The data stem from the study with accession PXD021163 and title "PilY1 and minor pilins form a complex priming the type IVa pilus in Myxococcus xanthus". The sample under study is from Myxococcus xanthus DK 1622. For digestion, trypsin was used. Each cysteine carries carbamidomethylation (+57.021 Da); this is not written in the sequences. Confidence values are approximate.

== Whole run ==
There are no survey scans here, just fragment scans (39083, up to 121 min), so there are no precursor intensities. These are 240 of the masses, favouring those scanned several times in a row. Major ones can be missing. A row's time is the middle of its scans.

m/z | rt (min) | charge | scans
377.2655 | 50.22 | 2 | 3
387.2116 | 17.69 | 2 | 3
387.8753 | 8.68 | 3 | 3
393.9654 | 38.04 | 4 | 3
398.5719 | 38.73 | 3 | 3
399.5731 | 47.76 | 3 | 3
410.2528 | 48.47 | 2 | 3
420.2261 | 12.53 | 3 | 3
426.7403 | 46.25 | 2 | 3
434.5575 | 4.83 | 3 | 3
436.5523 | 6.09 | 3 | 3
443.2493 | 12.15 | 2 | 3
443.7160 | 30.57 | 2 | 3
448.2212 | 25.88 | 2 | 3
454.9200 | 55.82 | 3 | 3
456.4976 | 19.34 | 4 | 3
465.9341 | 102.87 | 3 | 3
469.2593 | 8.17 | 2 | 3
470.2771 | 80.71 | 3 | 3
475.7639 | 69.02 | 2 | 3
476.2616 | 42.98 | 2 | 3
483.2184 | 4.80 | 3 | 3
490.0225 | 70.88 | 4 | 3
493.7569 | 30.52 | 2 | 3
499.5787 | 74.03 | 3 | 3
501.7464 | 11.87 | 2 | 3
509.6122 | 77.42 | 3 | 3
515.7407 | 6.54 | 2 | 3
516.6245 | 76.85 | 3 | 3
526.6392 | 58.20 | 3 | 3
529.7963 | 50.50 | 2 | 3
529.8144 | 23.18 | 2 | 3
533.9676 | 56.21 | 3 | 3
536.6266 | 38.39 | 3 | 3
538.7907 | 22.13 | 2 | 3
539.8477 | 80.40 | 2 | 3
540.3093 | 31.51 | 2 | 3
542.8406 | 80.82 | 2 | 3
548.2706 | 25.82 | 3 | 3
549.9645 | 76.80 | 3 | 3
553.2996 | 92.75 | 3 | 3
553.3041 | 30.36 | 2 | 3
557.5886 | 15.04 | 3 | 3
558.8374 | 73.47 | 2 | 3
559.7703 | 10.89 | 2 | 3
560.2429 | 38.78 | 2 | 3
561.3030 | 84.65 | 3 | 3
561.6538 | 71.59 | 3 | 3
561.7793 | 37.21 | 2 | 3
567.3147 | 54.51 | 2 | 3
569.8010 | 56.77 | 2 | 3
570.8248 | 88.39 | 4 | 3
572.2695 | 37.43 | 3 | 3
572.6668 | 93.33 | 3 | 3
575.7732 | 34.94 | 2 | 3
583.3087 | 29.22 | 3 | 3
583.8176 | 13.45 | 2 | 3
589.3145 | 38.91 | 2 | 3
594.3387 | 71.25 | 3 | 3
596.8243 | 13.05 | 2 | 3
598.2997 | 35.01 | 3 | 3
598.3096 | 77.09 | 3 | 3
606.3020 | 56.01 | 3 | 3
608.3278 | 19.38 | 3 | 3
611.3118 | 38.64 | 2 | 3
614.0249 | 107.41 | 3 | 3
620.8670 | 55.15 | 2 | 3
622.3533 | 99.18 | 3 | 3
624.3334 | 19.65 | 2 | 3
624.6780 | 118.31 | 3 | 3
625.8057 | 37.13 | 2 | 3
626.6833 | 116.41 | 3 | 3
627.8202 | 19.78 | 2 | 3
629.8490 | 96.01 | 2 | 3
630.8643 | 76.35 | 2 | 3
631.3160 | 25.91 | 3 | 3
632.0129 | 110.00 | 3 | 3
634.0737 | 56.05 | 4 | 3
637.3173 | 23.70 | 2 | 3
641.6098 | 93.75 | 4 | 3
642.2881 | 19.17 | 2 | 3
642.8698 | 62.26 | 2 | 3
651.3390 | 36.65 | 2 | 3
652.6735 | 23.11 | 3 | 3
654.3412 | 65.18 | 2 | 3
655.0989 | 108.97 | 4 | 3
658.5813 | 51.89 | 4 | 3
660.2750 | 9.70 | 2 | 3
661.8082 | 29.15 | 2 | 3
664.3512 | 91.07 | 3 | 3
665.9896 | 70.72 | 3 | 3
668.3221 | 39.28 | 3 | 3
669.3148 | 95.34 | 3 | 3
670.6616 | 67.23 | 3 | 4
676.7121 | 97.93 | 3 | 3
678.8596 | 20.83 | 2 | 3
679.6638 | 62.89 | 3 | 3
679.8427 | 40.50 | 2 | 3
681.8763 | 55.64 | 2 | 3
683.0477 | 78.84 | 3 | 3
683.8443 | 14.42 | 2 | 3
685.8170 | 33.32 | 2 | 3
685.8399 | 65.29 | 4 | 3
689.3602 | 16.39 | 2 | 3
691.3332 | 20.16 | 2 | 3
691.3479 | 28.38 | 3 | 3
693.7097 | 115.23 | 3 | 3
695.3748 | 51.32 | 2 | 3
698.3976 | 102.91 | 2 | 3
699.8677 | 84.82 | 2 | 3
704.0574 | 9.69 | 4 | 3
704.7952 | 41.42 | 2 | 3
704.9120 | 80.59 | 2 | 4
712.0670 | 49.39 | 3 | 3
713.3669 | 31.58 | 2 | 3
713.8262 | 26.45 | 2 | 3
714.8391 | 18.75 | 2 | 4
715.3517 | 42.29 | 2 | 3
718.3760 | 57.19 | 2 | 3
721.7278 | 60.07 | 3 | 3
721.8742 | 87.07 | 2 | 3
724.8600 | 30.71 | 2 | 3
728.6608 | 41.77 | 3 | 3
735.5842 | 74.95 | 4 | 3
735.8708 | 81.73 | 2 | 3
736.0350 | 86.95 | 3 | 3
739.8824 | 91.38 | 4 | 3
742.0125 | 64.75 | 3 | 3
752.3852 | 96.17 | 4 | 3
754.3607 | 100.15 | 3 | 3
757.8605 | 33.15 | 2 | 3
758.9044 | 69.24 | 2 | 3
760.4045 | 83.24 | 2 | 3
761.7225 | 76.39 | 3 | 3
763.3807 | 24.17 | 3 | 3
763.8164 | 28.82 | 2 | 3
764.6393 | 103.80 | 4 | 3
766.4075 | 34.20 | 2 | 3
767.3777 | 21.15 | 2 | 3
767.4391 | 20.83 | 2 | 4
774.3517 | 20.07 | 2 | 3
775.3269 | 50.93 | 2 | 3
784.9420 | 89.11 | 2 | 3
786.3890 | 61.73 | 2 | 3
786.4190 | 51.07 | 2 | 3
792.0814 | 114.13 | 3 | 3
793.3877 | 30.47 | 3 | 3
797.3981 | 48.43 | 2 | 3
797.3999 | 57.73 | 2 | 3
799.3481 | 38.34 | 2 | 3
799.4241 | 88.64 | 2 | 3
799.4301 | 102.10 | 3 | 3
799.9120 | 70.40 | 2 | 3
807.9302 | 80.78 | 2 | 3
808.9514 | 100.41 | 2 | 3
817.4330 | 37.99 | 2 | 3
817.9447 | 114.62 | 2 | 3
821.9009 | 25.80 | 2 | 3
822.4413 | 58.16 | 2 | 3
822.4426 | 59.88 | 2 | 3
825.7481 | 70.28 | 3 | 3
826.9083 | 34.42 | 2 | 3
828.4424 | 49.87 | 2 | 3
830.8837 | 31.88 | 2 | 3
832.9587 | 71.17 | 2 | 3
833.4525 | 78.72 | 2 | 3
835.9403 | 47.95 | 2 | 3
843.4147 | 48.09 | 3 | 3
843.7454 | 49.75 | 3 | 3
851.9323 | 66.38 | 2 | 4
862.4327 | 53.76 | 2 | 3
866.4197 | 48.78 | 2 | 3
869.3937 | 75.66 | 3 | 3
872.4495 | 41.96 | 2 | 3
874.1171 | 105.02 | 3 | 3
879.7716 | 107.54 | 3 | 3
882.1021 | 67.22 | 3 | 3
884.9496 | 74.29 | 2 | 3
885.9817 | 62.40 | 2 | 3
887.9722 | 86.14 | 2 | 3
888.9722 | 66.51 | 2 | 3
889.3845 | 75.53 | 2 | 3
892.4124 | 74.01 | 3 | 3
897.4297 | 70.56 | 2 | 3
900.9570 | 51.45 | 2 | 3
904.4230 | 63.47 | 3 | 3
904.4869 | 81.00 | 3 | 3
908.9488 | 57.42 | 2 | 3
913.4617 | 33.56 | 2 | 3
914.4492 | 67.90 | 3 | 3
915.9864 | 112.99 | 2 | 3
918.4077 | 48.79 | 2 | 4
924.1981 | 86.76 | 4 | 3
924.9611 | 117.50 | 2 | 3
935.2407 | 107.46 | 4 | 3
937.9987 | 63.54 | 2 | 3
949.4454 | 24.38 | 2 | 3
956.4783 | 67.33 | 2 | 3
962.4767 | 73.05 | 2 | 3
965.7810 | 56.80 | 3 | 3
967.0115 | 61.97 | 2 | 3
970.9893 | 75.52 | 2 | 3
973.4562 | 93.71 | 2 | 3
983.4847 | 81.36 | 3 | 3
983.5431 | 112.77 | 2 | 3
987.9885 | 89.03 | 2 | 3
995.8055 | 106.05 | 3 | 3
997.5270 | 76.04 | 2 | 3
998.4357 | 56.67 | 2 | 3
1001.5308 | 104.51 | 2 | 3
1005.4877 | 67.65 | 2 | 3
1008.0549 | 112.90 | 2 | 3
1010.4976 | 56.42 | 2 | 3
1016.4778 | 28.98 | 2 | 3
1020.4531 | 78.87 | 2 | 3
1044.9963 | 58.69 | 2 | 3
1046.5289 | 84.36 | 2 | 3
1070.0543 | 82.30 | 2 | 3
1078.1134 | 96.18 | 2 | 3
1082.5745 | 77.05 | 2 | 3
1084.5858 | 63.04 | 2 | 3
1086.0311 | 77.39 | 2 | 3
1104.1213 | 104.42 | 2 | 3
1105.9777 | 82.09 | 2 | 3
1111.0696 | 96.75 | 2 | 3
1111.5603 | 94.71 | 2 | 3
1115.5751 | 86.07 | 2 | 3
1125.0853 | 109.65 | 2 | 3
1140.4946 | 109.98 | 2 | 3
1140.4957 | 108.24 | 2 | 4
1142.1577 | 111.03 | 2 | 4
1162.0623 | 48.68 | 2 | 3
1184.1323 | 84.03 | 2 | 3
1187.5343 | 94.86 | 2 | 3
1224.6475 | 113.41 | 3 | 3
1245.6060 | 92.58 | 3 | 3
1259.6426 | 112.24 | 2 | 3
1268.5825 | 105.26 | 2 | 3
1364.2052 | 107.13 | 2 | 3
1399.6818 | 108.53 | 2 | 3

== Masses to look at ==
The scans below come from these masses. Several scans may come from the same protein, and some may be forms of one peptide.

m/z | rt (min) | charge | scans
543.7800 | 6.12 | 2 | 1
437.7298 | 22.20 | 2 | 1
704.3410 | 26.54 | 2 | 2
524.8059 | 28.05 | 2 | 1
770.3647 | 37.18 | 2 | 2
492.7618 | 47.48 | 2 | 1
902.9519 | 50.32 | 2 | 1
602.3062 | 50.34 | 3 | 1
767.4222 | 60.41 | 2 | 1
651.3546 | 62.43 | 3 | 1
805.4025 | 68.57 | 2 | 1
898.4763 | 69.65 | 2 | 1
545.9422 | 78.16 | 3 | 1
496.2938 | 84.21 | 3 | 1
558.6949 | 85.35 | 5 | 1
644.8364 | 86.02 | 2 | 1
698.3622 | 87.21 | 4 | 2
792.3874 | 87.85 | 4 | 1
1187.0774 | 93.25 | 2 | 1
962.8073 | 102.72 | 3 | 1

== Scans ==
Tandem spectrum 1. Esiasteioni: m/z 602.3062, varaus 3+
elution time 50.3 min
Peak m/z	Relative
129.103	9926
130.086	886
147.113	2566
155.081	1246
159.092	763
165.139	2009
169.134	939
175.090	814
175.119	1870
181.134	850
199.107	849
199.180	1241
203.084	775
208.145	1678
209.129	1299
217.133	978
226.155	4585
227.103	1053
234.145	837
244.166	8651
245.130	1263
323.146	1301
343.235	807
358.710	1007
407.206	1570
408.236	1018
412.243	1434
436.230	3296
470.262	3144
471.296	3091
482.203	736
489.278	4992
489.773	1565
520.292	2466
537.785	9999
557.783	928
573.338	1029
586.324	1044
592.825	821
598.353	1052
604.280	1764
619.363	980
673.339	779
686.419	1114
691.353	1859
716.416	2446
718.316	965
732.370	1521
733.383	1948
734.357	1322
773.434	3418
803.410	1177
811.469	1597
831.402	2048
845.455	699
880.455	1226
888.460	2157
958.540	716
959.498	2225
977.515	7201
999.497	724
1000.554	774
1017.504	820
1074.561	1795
Peak annotations: y1 175.119, y3 407.206, y4 520.292, y5 619.363, y6 716.416, y6(2+) 358.710, y7 773.434, y8 888.460, y9 1017.504, y10(2+) 557.783, b4 323.146, b5 436.230, b8 691.353, y9-H2O 999.497, b8-H2O 673.339, a5 408.236
Rank 1: GAHGLPTGPEDGPVLMTR (0.99)
Apparently also in the isolation window: KPPFFDNLPK (2+, m/z 601.83): y1 147.113, b2 226.155, y2 244.166, y4 471.296, y5 586.324, b6 732.370, y7 880.455, b8 959.498, y8 977.515, y9 1074.561

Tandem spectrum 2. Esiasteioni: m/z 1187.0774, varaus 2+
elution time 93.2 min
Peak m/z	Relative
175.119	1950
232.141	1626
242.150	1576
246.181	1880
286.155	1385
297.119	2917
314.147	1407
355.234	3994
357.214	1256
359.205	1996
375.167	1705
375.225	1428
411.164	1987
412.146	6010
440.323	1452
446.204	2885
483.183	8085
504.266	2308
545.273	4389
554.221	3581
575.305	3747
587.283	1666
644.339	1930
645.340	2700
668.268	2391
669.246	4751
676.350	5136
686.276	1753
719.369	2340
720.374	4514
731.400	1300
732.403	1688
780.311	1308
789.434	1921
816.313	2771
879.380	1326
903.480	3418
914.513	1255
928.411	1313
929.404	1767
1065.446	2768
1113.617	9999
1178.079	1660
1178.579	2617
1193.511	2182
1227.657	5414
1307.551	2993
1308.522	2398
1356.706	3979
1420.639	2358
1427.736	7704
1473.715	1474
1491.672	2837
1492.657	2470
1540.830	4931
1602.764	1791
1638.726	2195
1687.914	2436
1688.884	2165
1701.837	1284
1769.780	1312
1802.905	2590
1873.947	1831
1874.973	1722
Peak annotations: y2 246.181, y3 375.225, y4 504.266, y5 575.305, y6 676.350, y7 789.434, y8 903.480, y10 1113.617, y11 1227.657, y12 1356.706, y13 1427.736, y14 1540.830, y15 1687.914, y16 1802.905, y17 1873.947, b3 314.147, b7 686.276, y3-H2O 357.214, b3-NH3 297.119, b4-H2O 411.164, b4-NH3 412.146, b5-NH3 483.183, b6-NH3 554.221, b7-H2O 668.268, b7-NH3 669.246, b8-NH3 816.313, b9-H2O 928.411, b9-NH3 929.404, a3 286.155, p-H2O(2+) 1178.079, p-NH3(2+) 1178.579
Rank 1: QGQDAADFLAENPLNLTAEEVK (0.99)

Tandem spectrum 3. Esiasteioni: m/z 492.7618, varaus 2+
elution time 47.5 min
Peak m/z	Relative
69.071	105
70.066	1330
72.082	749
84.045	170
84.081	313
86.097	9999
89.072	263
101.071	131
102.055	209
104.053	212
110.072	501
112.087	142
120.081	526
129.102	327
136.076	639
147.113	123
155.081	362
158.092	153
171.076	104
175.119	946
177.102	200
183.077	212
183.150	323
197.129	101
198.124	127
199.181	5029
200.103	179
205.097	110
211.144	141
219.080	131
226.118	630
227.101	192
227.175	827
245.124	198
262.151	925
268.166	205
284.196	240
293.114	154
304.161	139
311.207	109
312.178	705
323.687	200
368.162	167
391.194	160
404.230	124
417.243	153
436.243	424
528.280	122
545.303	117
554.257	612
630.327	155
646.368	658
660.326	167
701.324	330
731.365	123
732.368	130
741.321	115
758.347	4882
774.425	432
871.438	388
Peak annotations: y1 175.119, y2 262.151, y3 391.194, y4 554.257, y5 701.324, y6 758.347, y7 871.438, b2 227.175, b3 284.196, y1-NH3 158.092, y2-NH3 245.124, y6-NH3 741.321, a2 199.181, internal GF-CO 177.102, internal GF 205.097, internal YE 293.114, internal GFY 368.162, Imm-E-H2O 84.045, Imm-L/I 86.097, Imm-E 102.055, Imm-R-NH3 112.087, Imm-F 120.081, Imm-Y 136.076
Rank 1: LIGFYESR (0.99)
Apparently also in the isolation window: KQFPELADQLER (3+, m/z 491.93): y2 304.161, b3 404.230, y3 417.243, y4 545.303, b5 630.327, y5 660.326, y6 731.365

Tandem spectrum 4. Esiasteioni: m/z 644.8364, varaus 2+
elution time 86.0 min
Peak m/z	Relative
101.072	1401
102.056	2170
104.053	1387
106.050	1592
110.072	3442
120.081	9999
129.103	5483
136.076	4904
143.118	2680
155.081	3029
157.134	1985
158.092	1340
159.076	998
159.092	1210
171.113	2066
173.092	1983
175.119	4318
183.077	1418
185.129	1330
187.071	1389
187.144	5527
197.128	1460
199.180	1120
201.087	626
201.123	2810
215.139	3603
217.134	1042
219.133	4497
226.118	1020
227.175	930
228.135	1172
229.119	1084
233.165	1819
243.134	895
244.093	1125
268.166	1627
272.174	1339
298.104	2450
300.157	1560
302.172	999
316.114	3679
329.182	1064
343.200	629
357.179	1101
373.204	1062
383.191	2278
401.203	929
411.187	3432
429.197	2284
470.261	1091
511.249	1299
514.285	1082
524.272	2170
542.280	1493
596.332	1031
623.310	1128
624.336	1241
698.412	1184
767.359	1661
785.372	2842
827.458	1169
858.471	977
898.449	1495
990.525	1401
Peak annotations: y1 106.050, y2 219.133, b2 201.087, b3 316.114, b4 429.197, b5 542.280, b8 785.372, b9 898.449, y2-H2O 201.123, y3-H2O 302.172, y4-H2O 373.204, b2-H2O 183.077, b3-H2O 298.104, b4-H2O 411.187, b5-H2O 524.272, b8-H2O 767.359, a1 102.056, a2 173.092, a4 401.203, a5 514.285, internal GEG 244.093, internal ADL 300.157, internal GIAT 343.200, internal LGEG 357.179
Rank 1: EADLLGEGIATLS (0.99)

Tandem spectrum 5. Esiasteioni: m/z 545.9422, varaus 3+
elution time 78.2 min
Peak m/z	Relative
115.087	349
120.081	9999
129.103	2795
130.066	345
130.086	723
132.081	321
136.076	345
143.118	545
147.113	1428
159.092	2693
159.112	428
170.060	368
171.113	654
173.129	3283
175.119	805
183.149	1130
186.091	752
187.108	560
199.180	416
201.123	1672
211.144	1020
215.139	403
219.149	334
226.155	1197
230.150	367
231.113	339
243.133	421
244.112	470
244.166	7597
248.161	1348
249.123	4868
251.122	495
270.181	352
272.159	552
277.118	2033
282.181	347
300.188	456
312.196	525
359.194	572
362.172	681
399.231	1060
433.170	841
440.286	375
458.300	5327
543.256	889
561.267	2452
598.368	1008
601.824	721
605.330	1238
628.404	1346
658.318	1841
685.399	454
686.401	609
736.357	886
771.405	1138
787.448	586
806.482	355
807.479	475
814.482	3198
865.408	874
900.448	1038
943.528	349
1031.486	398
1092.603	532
Peak annotations: y1 147.113, y2 244.166, y3 359.194, y5 605.330, y7 865.408, b2 226.155, b5 561.267, b6 658.318, b7 771.405, b8 900.448, b9 1031.486, y1-H2O 129.103, y1-NH3 130.086, b5-H2O 543.256, internal FVD 362.172, internal PGYD 433.170, Imm-F 120.081, Imm-Y 136.076
Rank 1: KPGYDPLEMFVDPK (0.99)

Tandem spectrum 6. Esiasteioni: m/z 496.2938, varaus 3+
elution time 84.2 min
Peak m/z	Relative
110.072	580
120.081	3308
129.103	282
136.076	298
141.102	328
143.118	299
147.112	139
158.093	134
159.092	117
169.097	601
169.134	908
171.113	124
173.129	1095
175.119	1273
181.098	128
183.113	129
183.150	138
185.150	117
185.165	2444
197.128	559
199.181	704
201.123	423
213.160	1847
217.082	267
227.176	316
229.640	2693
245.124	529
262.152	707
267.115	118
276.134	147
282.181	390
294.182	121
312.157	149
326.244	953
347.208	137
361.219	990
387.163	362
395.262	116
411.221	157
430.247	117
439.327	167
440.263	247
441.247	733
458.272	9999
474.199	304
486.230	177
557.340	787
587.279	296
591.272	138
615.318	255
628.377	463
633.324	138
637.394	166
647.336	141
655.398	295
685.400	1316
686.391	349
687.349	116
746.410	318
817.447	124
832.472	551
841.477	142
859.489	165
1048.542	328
Peak annotations: y1 175.119, y2 262.152, y3 361.219, y4 458.272, y4(2+) 229.640, y5 557.340, y6 628.377, y7 685.400, y8 832.472, y10 1048.542, b2 213.160, b3 326.244, b4 439.327, b6 655.398, b8 859.489, y1-NH3 158.093, y2-NH3 245.124, y4-H2O 440.263, y4-NH3 441.247, b6-H2O 637.394, b8-H2O 841.477, a2 185.165, internal AV-CO 143.118, internal VP-CO 169.134, internal AV 171.113, internal LS-CO 173.129, internal LS-H2O 183.113, internal VP 197.128, internal II-CO 199.181, internal LS 201.123, internal SE 217.082, internal II 227.176, internal FGA 276.134, Imm-F 120.081
Rank 1: VIILSEFGAVPVSR (0.99)

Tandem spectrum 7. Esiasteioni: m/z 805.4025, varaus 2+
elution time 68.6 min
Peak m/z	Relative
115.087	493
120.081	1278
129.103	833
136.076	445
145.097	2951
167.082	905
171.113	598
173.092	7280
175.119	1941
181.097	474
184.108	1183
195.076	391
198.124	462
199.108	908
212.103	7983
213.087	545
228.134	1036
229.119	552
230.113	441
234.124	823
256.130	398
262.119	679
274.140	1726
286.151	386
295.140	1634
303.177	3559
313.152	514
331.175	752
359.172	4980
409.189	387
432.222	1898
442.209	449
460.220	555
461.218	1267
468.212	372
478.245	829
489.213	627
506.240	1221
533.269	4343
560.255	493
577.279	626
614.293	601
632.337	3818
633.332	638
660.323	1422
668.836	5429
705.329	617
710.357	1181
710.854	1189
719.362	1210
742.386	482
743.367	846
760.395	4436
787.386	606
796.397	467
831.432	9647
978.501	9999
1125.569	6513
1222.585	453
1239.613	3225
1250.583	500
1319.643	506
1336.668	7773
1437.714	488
Peak annotations: y1 175.119, y2 303.177, y3 432.222, y4 533.269, y5 632.337, y6 760.395, y7 831.432, y8 978.501, y9 1125.569, y10 1239.613, y11 1336.668, y11(2+) 668.836, y12 1437.714, y12(2+) 719.362, b2 173.092, b3 274.140, y2-NH3 286.151, y6-H2O 742.386, y6-NH3 743.367, y10-NH3 1222.585, y11-NH3 1319.643, y11-NH3(2+) 660.323, y12-H2O(2+) 710.357, y12-NH3(2+) 710.854, b3-H2O 256.130, b5-NH3 468.212, b6-H2O 614.293, a2 145.097, p-H2O(2+) 796.397, internal TP-CO 171.113, internal TP-H2O 181.097, internal PN-CO 184.108, internal TP 199.108, internal PN 212.103, internal QV 228.134, internal NF-CO 234.124, internal NF 262.119, internal TPN-H2O 295.140, internal TPN 313.152, internal PNF 359.172, internal NFF 409.189, internal TPNF 460.220, internal PNFF 506.240, internal PNFFA 577.279, Imm-F 120.081
Rank 1: TATPNFFAQVTEQR (0.99)

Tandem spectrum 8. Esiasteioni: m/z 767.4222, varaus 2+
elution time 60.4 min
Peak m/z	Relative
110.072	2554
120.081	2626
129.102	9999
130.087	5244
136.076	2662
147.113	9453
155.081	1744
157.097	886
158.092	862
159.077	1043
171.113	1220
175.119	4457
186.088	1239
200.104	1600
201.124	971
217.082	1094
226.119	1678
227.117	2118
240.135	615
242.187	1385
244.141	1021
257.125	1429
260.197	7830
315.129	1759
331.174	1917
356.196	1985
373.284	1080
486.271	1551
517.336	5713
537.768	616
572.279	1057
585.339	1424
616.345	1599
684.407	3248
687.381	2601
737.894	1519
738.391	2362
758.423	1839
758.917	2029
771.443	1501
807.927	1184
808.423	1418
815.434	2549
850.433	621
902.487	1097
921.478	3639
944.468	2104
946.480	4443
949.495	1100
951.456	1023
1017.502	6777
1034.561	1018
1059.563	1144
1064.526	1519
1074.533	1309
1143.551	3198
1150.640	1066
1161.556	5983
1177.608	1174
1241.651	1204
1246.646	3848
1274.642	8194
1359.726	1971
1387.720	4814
Peak annotations: y1 147.113, y2 260.197, y3 373.284, y5 517.336, y8 850.433, y9 949.495, y11 1177.608, b2 244.141, b4 486.271, b5 585.339, b6 684.407, b7 771.443, b8 902.487, b9 1017.502, b10 1074.533, b10(2+) 537.768, b11 1161.556, b12 1274.642, b13 1387.720, y1-H2O 129.102, y1-NH3 130.087, y2-H2O 242.187, b2-NH3 227.117, b11-H2O 1143.551, b11-H2O(2+) 572.279, a12 1246.646, a13 1359.726, p-H2O(2+) 758.423, p-NH3(2+) 758.917, internal SL 201.124
Rank 1: SRLEVVSMDGSLLK (0.99)

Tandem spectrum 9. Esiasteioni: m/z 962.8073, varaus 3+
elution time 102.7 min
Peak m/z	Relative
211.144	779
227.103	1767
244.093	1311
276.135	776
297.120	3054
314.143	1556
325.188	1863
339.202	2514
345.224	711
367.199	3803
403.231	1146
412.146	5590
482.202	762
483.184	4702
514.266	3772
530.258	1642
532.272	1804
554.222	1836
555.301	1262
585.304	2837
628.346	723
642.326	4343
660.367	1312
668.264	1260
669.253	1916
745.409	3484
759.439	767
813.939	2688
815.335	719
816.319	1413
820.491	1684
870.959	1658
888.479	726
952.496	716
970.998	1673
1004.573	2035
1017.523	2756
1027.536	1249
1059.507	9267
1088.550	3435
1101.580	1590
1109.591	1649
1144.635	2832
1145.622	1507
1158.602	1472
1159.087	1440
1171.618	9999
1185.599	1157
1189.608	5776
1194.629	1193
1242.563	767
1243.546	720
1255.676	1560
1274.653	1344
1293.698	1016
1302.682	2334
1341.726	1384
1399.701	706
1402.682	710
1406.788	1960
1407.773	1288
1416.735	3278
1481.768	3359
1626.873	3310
Relative to scan 2, this peptide measures about 513.26 Da heavier. The peaks in common include that scan's b3. Moved by the same mass: that scan's y2 to 759.439 (y6 here), y3 to 888.479 (y7 here), y4 to 1017.523 (y8 here), y5 to 1088.550 (y9 here), y6 to 1189.608 (y10 here).
Peak annotations: y3 403.231, y4 532.272, y5 660.367, y6 759.439, y7 888.479, y8 1017.523, y9 1088.550, y10 1189.608, y11 1302.682, y12 1416.735, y14 1626.873, y14(2+) 813.939, y15(2+) 870.959, y17(2+) 970.998, y18(2+) 1027.536, y20(2+) 1158.602, b3 314.143, y4-H2O 514.266, y12-NH3 1399.701, y21-NH3(2+) 1185.599, b3-NH3 297.120, b4-NH3 412.146, b5-H2O 482.202, b5-NH3 483.184, b6-NH3 554.222, b7-H2O 668.264, b7-NH3 669.253, b8-H2O 815.335, b8-NH3 816.319, internal PL 211.144, internal QD 244.093, internal NPL 325.188
Rank 1: QGQDAADFLAENPLNLTAEEVKELDR (0.99)

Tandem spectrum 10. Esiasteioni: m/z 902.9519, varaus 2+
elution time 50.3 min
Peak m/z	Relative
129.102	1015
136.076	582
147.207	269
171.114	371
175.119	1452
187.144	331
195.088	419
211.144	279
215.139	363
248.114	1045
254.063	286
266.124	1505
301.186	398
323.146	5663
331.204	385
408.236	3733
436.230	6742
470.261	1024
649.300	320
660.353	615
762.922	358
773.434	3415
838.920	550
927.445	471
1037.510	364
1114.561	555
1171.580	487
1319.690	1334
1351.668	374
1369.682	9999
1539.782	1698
The same neutral mass as scan 1, in a different charge state and at about the same time. Recurring here: scan 1's b4, b5, y1 and y7.
Peak annotations: y1 175.119, y7 773.434, y10 1114.561, y11 1171.580, y13 1369.682, y15 1539.782, y16(2+) 838.920, b3 266.124, b4 323.146, b5 436.230, y13-H2O 1351.668, b3-H2O 248.114, a5 408.236, internal GL 171.114, internal HG 195.088, internal LP 211.144
Rank 1: GAHGLPTGPEDGPVLMTR (0.90)

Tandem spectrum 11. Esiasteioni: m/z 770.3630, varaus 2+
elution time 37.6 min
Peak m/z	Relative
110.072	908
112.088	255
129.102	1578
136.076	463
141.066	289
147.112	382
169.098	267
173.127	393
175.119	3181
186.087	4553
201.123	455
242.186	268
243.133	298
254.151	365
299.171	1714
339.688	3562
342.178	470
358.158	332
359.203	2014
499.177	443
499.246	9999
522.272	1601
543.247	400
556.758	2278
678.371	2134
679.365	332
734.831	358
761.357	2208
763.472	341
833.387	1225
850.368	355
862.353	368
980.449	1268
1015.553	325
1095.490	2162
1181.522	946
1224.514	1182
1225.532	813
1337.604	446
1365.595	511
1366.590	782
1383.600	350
Peak annotations: y1 175.119, y3 359.203, y4 522.272, y5 678.371, y8(2+) 499.246, y9(2+) 556.758, y12(2+) 734.831, b2 186.087, b3 299.171, b5 543.247, b8 862.353, b10 1181.522, b12 1365.595, y3-NH3 342.178, y7-NH3 833.387, y8-NH3 980.449, y9-NH3 1095.490, y10-NH3 1224.514, y11-NH3 1337.604, p-H2O(2+) 761.357, internal LE 243.133, internal LED 358.158, Imm-R-NH3 112.088, Imm-Y 136.076, b12 13C 1366.590
Rank 1: ANLEDFGDRYPSR (0.99)

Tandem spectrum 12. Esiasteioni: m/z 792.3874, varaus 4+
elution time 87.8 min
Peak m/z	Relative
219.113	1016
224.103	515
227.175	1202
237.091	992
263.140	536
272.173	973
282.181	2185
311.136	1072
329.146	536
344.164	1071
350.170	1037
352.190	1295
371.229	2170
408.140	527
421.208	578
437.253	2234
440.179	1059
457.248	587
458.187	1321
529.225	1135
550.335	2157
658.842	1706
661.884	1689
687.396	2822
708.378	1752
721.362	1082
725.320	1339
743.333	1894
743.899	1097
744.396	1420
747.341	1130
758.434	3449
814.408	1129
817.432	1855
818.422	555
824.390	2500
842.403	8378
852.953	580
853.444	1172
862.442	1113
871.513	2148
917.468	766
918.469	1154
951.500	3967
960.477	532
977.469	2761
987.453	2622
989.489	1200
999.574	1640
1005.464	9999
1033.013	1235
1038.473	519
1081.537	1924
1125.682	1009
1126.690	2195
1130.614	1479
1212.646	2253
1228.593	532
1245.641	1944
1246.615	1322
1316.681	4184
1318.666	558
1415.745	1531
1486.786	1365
Peak annotations: y3 437.253, y4 550.335, y5 687.396, y6 758.434, y7 871.513, y8 999.574, y9 1130.614, y10 1245.641, y11 1316.681, y11(2+) 658.842, y12 1415.745, y12(2+) 708.378, y13 1486.786, y13(2+) 743.899, y14(2+) 817.432, y15(2+) 852.953, y16(2+) 917.468, y18(2+) 989.489, y19(2+) 1033.013, y20(2+) 1081.537, y20(3+) 721.362, b7 743.333, b8 842.403, b9 1005.464, b7-H2O 725.320, b8-H2O 824.390, b9-H2O 987.453, a8 814.408, a9 977.469, internal AF 219.113, internal VY 263.140, internal PSGS 329.146, internal PSGSE 458.187, internal PSGSEA 529.225, y13(2+) 13C 744.396
Rank 1: EEGGRDVVYPSGSEAFAVADMQIAHIYVR (0.99)

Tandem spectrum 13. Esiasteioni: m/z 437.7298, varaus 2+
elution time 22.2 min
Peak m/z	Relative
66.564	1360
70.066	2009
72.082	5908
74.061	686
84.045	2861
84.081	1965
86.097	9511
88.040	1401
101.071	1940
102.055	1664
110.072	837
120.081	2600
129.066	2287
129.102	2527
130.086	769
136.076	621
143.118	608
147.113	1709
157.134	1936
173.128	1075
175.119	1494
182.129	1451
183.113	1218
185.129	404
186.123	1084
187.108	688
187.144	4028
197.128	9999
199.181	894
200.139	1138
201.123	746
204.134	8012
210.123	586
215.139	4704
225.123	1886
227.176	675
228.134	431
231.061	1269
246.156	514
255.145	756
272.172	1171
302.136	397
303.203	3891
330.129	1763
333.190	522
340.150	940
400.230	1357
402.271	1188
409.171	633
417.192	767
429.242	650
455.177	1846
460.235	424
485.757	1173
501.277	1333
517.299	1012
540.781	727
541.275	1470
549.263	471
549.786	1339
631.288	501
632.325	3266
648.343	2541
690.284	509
Peak annotations: y1 147.113, y2 204.134, y3 303.203, y4 402.271, y5 517.299, y6 632.325, y1-H2O 129.102, y1-NH3 130.086, y2-H2O 186.123, y2-NH3 187.108, b2-H2O 225.123, b3-H2O 340.150, b4-H2O 455.177, a1 102.055, a2 215.139, internal DD 231.061, internal DDV 330.129, Imm-V 72.082, Imm-E-H2O 84.045, Imm-K-NH3 84.081, Imm-L/I 86.097, Imm-D 88.040
Rank 1: EIDDVVGK (0.50); else ELDDVVGK (0.50)
The I/L forms fit the peaks equally well.

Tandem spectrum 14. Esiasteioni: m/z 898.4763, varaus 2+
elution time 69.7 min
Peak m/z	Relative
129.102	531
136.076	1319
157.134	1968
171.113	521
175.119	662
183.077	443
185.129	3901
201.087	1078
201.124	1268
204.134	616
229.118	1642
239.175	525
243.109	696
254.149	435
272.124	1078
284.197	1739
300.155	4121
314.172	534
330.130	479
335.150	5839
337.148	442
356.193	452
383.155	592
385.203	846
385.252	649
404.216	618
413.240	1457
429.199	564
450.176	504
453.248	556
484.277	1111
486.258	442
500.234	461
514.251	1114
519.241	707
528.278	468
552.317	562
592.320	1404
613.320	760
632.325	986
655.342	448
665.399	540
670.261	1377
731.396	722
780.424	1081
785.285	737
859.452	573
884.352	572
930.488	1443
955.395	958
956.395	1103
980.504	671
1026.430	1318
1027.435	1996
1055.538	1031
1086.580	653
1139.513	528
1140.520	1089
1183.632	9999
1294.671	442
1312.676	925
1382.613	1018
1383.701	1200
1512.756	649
Peak annotations: y2 204.134, y4 404.216, y5 519.241, y6 632.325, y7 731.396, y8 859.452, y9 930.488, y11 1086.580, y12 1183.632, y12(2+) 592.320, y13 1312.676, y14 1383.701, y15 1512.756, b2 185.129, b3 284.197, b4 413.240, b5 484.277, b6 613.320, y1-H2O 129.102, y13-H2O 1294.671, a2 157.134, internal VA 171.113, internal EA-H2O 183.077, internal EA 201.087, internal VE-CO 201.124, internal VE 229.118, internal PGV 254.149, internal EAE 330.130, internal GVAQ 356.193, internal VEAE 429.199, internal PGVAQ 453.248, internal PGVAQV 552.317
Rank 1: ALVEAEPGVAQVLDAEGK (0.99)
Apparently also in the isolation window: ALDINQLAAVDGYDCR (2+, m/z 897.43): y1 175.119, b3 300.155, y2 335.150, y3 450.176, b6 655.342, y5 670.261, y6 785.285, y7 884.352, y8 955.395, y9 1026.430, y10 1139.513

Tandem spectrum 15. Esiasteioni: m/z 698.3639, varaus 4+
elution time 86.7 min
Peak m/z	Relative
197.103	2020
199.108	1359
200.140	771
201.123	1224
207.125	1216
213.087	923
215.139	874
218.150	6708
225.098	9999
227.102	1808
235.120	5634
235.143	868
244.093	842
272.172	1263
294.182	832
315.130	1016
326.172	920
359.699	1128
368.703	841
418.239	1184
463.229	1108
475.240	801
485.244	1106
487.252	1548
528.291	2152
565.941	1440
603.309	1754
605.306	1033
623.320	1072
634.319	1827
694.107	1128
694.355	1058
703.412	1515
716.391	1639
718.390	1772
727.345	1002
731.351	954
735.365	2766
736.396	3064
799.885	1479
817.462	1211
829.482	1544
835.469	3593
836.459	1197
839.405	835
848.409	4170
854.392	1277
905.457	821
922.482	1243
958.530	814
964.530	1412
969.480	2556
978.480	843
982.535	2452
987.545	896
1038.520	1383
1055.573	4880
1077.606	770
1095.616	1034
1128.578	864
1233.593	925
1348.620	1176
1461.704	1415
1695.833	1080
Peak annotations: y2 218.150, y5 487.252, y6 634.319, y7 735.365, y9 969.480, y9(2+) 485.244, y11 1233.593, y12 1348.620, y13 1461.704, y13(2+) 731.351, y14(2+) 799.885, y15 1695.833, y15(2+) 848.409, y15(3+) 565.941, y17(2+) 978.480, b2 225.098, b6 623.320, b7 736.396, b7(2+) 368.703, b8 835.469, b8(2+) 418.239, b9 982.535, b10 1095.616, y2-H2O 200.140, y2-NH3 201.123, y15-H2O(2+) 839.405, b6-H2O 605.306, b7-H2O 718.390, b7-H2O(2+) 359.699, b8-H2O 817.462, b9-H2O 964.530, b10-H2O 1077.606, a2 197.103, p-NH3(4+) 694.107, internal PT 199.108, internal PH-CO 207.125, internal PD 213.087, internal TL 215.139, internal PH 235.120, internal PHLD 463.229, internal PHLDYT 727.345, p-NH3(4+) 13C 694.355
Rank 1: HSPTLSLVFLPHLDYTPHTFGPDAK (0.99)
Apparently also in the isolation window: TAHNVETTLAPELLDELAR (3+, m/z 698.37): y5 603.309, y6 716.391, y7 829.482, b10 1038.520, y9 1055.573

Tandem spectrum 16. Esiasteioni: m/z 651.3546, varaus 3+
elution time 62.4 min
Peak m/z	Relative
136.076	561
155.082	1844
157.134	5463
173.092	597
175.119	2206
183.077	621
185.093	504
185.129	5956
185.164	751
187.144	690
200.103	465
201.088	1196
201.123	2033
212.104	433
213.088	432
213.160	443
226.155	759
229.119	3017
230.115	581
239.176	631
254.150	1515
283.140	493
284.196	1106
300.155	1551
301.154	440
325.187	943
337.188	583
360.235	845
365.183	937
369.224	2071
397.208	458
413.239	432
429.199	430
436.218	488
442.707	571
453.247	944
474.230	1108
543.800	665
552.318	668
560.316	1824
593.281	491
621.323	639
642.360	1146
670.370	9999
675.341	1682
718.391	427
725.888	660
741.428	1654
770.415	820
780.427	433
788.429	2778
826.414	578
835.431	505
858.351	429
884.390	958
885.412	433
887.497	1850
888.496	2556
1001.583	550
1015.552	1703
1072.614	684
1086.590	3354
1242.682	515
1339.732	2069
Against scan 14, this peptide measures about 156.10 Da heavier. Shared peaks include scan 14's b2, b3 and b4. Moved by the same mass: scan 14's y2 to 360.235 (y3 here), y4 to 560.316 (y5 here), y5 to 675.341 (y6 here), y6 to 788.429 (y7 here), y7 to 887.497 (y8 here).
Peak annotations: y1 175.119, y3 360.235, y5 560.316, y6 675.341, y7 788.429, y8 887.497, y9 1015.552, y10 1086.590, y10(2+) 543.800, y12 1242.682, y13 1339.732, y13(2+) 670.370, y15(2+) 770.415, b2 185.129, b3 284.196, b4 413.239, y14-H2O(2+) 725.888, y16-NH3(2+) 826.414, a2 157.134, internal PG 155.082, internal EA-CO 173.092, internal EA-H2O 183.077, internal LV-CO 185.164, internal AQ 200.103, internal EA 201.088, internal VE-CO 201.123, internal LV 213.160, internal VE 229.119, internal PGV 254.150, internal VEA 300.155, internal PGVA 325.187, internal VEAE 429.199, internal PGVAQ 453.247, internal PGVAQV 552.318
Rank 1: ALVEAEPGVAQVLDAEGKR (0.99)

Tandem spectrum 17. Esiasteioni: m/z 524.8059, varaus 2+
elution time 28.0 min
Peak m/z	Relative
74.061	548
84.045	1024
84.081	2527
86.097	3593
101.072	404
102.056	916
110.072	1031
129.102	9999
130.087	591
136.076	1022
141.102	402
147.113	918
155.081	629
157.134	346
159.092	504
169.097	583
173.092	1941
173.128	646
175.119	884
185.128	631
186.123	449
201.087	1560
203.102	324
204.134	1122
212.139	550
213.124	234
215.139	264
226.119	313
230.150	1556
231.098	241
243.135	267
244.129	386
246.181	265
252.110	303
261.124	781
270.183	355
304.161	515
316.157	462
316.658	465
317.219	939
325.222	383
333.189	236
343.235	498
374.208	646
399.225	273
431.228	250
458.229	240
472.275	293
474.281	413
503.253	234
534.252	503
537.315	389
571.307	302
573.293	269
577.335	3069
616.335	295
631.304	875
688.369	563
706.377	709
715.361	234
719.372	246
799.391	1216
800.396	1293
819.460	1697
Peak annotations: y1 147.113, y2 204.134, y3 317.219, y5 577.335, y6 706.377, y7 819.460, y8(2+) 474.281, b2 230.150, b3 343.235, b4 472.275, y1-H2O 129.102, y1-NH3 130.087, y2-H2O 186.123, y6-H2O 688.369, b2-H2O 212.139, b2-NH3 213.124, b3-H2O 325.222, b6-NH3 715.361, a1 74.061, internal PYL 374.208, internal PYLG 431.228, internal LEPY 503.253, Imm-E-H2O 84.045, Imm-K-NH3 84.081, Imm-L/I 86.097, Imm-E 102.056, Imm-Y 136.076
Rank 1: TKLEPYLGK (0.99)

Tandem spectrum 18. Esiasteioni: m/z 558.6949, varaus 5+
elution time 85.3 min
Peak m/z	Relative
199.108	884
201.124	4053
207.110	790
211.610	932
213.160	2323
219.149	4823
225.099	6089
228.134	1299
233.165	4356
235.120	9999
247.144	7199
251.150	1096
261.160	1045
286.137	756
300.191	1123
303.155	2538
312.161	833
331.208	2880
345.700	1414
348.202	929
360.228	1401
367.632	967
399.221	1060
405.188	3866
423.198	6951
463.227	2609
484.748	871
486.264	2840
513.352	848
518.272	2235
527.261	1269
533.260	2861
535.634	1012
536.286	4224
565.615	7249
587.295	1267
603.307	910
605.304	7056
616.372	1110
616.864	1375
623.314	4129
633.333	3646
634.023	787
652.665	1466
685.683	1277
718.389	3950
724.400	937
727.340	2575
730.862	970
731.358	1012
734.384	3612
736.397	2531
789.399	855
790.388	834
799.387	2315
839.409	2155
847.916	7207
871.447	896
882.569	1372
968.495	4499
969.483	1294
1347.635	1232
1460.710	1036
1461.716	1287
Peak annotations: y5 486.264, y6 633.333, y7 734.384, y8 871.447, y9 968.495, y9(2+) 484.748, y12 1347.635, y13 1460.710, y13(2+) 730.862, y14(2+) 799.387, y14(3+) 533.260, y15(2+) 847.916, y15(3+) 565.615, y16(3+) 603.307, b2 225.099, b4 423.198, b5 536.286, b6 623.314, b6(2+) 312.161, b7 736.397, y2-NH3 201.124, y5-NH3(2+) 235.120, y14-H2O(2+) 790.388, y15-NH3(2+) 839.409, y17-NH3(2+) 969.483, b4-H2O 405.188, b5-H2O 518.272, b6-H2O 605.304, b6-H2O(2+) 303.155, b7-H2O 718.389, internal PT 199.108, internal LV 213.160, internal VF-CO 219.149, internal FL-CO 233.165, internal VF 247.144, internal HL 251.150, internal FL 261.160, internal SPT 286.137, internal SLV 300.191, internal LPH 348.202, internal LVF 360.228, internal SPTL 399.221, internal PHLD 463.227, internal PHLDYT 727.340, y13(2+) 13C 731.358, y13 13C 1461.716
Rank 1: HSPTLSLVFLPHLDYTPHTFGPNAK (0.99)

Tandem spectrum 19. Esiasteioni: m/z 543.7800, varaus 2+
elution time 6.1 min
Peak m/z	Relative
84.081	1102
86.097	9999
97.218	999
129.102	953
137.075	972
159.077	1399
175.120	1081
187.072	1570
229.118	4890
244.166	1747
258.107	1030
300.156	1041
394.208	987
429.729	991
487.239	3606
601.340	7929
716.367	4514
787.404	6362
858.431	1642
Peak annotations: y2 244.166, y6 601.340, y7 716.367, y8 787.404, y8(2+) 394.208, y9 858.431, y9(2+) 429.729, y10(2+) 487.239, b2 229.118, b3 300.156, y1-H2O 129.102, internal N[Deamidated]A-CO 159.077, internal N[Deamidated]A 187.072, internal N[Deamidated]AA 258.107, Imm-K-NH3 84.081, Imm-L/I 86.097
Rank 1: LN[Deamidated]AADGGSRPK (0.99)

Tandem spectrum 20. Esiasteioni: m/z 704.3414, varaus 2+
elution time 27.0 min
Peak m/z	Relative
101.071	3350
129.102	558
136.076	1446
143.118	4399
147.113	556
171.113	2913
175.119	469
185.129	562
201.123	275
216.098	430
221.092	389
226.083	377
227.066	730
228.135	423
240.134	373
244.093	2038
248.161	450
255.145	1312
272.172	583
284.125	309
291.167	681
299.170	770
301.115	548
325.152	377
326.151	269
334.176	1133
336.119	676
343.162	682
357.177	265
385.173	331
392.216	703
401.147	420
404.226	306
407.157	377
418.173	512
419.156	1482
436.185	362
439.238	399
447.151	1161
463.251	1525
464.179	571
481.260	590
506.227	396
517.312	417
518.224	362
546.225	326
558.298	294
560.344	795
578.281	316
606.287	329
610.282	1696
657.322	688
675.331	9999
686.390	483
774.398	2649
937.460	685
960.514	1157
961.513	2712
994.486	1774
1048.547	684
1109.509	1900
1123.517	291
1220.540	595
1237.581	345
Peak annotations: y1 147.113, y3 291.167, y4 392.216, y5 463.251, y6 578.281, y7 675.331, y8 774.398, y9 937.460, y10 994.486, y11 1109.509, y12 1237.581, b2 171.113, b3 299.170, y1-H2O 129.102, y7-H2O 657.322, y12-NH3 1220.540, y12-H2O(2+) 610.282, a2 143.118, internal QD-CO 216.098, internal GY 221.092, internal VQ 228.135, internal QD 244.093, internal PDA 284.125, internal QDG 301.115, internal DGY 336.119, internal VQD 343.162, internal PDAT 385.173, internal QDGY 464.179, Imm-Q 101.071, Imm-Y 136.076
Rank 1: AVQDGYVPDATGSK (0.99)

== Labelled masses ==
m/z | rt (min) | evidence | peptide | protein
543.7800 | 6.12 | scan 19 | LN[Deamidated]AADGGSRPK | Pesticin C-terminal domain-containing protein (Q1D214)
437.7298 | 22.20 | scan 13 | EIDDVVGK (I or L uncertain) | Type I phosphodiesterase/nucleotide pyrophosphatase family protein (Q1D4E5)
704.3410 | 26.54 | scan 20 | AVQDGYVPDATGSK | Pesticin C-terminal domain-containing protein (Q1D214)
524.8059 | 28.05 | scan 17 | TKLEPYLGK | Pesticin C-terminal domain-containing protein (Q1D214)
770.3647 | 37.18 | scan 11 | ANLEDFGDRYPSR | Pesticin C-terminal domain-containing protein (Q1D214)
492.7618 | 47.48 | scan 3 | LIGFYESR | Type I phosphodiesterase/nucleotide pyrophosphatase family protein (Q1D4E5)
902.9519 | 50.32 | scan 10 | GAHGLPTGPEDGPVLMTR | Type I phosphodiesterase/nucleotide pyrophosphatase family protein (Q1D4E5)
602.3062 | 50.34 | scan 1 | GAHGLPTGPEDGPVLMTR | Type I phosphodiesterase/nucleotide pyrophosphatase family protein (Q1D4E5)
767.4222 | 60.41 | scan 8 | SRLEVVSMDGSLLK | Type I phosphodiesterase/nucleotide pyrophosphatase family protein (Q1D4E5)
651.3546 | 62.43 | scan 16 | ALVEAEPGVAQVLDAEGKR | Type I phosphodiesterase/nucleotide pyrophosphatase family protein (Q1D4E5)
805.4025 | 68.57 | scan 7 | TATPNFFAQVTEQR | Pesticin C-terminal domain-containing protein (Q1D214)
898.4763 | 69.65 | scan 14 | ALVEAEPGVAQVLDAEGK | Type I phosphodiesterase/nucleotide pyrophosphatase family protein (Q1D4E5)
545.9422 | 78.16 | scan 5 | KPGYDPLEMFVDPK | Type I phosphodiesterase/nucleotide pyrophosphatase family protein (Q1D4E5)
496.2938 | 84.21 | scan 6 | VIILSEFGAVPVSR | Type I phosphodiesterase/nucleotide pyrophosphatase family protein (Q1D4E5)
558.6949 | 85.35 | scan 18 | HSPTLSLVFLPHLDYTPHTFGPNAK | Type I phosphodiesterase/nucleotide pyrophosphatase family protein (Q1D4E5)
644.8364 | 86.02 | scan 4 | EADLLGEGIATLS | Pesticin C-terminal domain-containing protein (Q1D214)
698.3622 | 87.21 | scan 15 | HSPTLSLVFLPHLDYTPHTFGPDAK | Type I phosphodiesterase/nucleotide pyrophosphatase family protein (Q1D4E5) (or a close relative)
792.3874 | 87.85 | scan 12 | EEGGRDVVYPSGSEAFAVADMQIAHIYVR | Type I phosphodiesterase/nucleotide pyrophosphatase family protein (Q1D4E5)
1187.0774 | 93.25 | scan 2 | QGQDAADFLAENPLNLTAEEVK | Pesticin C-terminal domain-containing protein (Q1D214)
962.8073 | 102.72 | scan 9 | QGQDAADFLAENPLNLTAEEVKELDR | Pesticin C-terminal domain-containing protein (Q1D214)

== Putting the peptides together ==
- Scans 1, 3, 5, 6, 8, 10, 12, 13, 14, 15, 16 and 18: 11 peptides of Type I phosphodiesterase/nucleotide pyrophosphatase family protein (MXAN_4303, Q1D4E5). These scans cover residues 183-207, 215-230, 234-247, 265-293, 303-321, 366-379 and 400-431 of its 461 residues. 1 of the peptides could also come from a close relative.
- Scans 2, 4, 7, 9, 11, 17, 19 and 20: 8 peptides of Pesticin C-terminal domain-containing protein (MXAN_5156, Q1D214). These scans cover residues 101-114, 144-178, 199-209, 233-246, 252-264 and 268-280 of its 280 residues.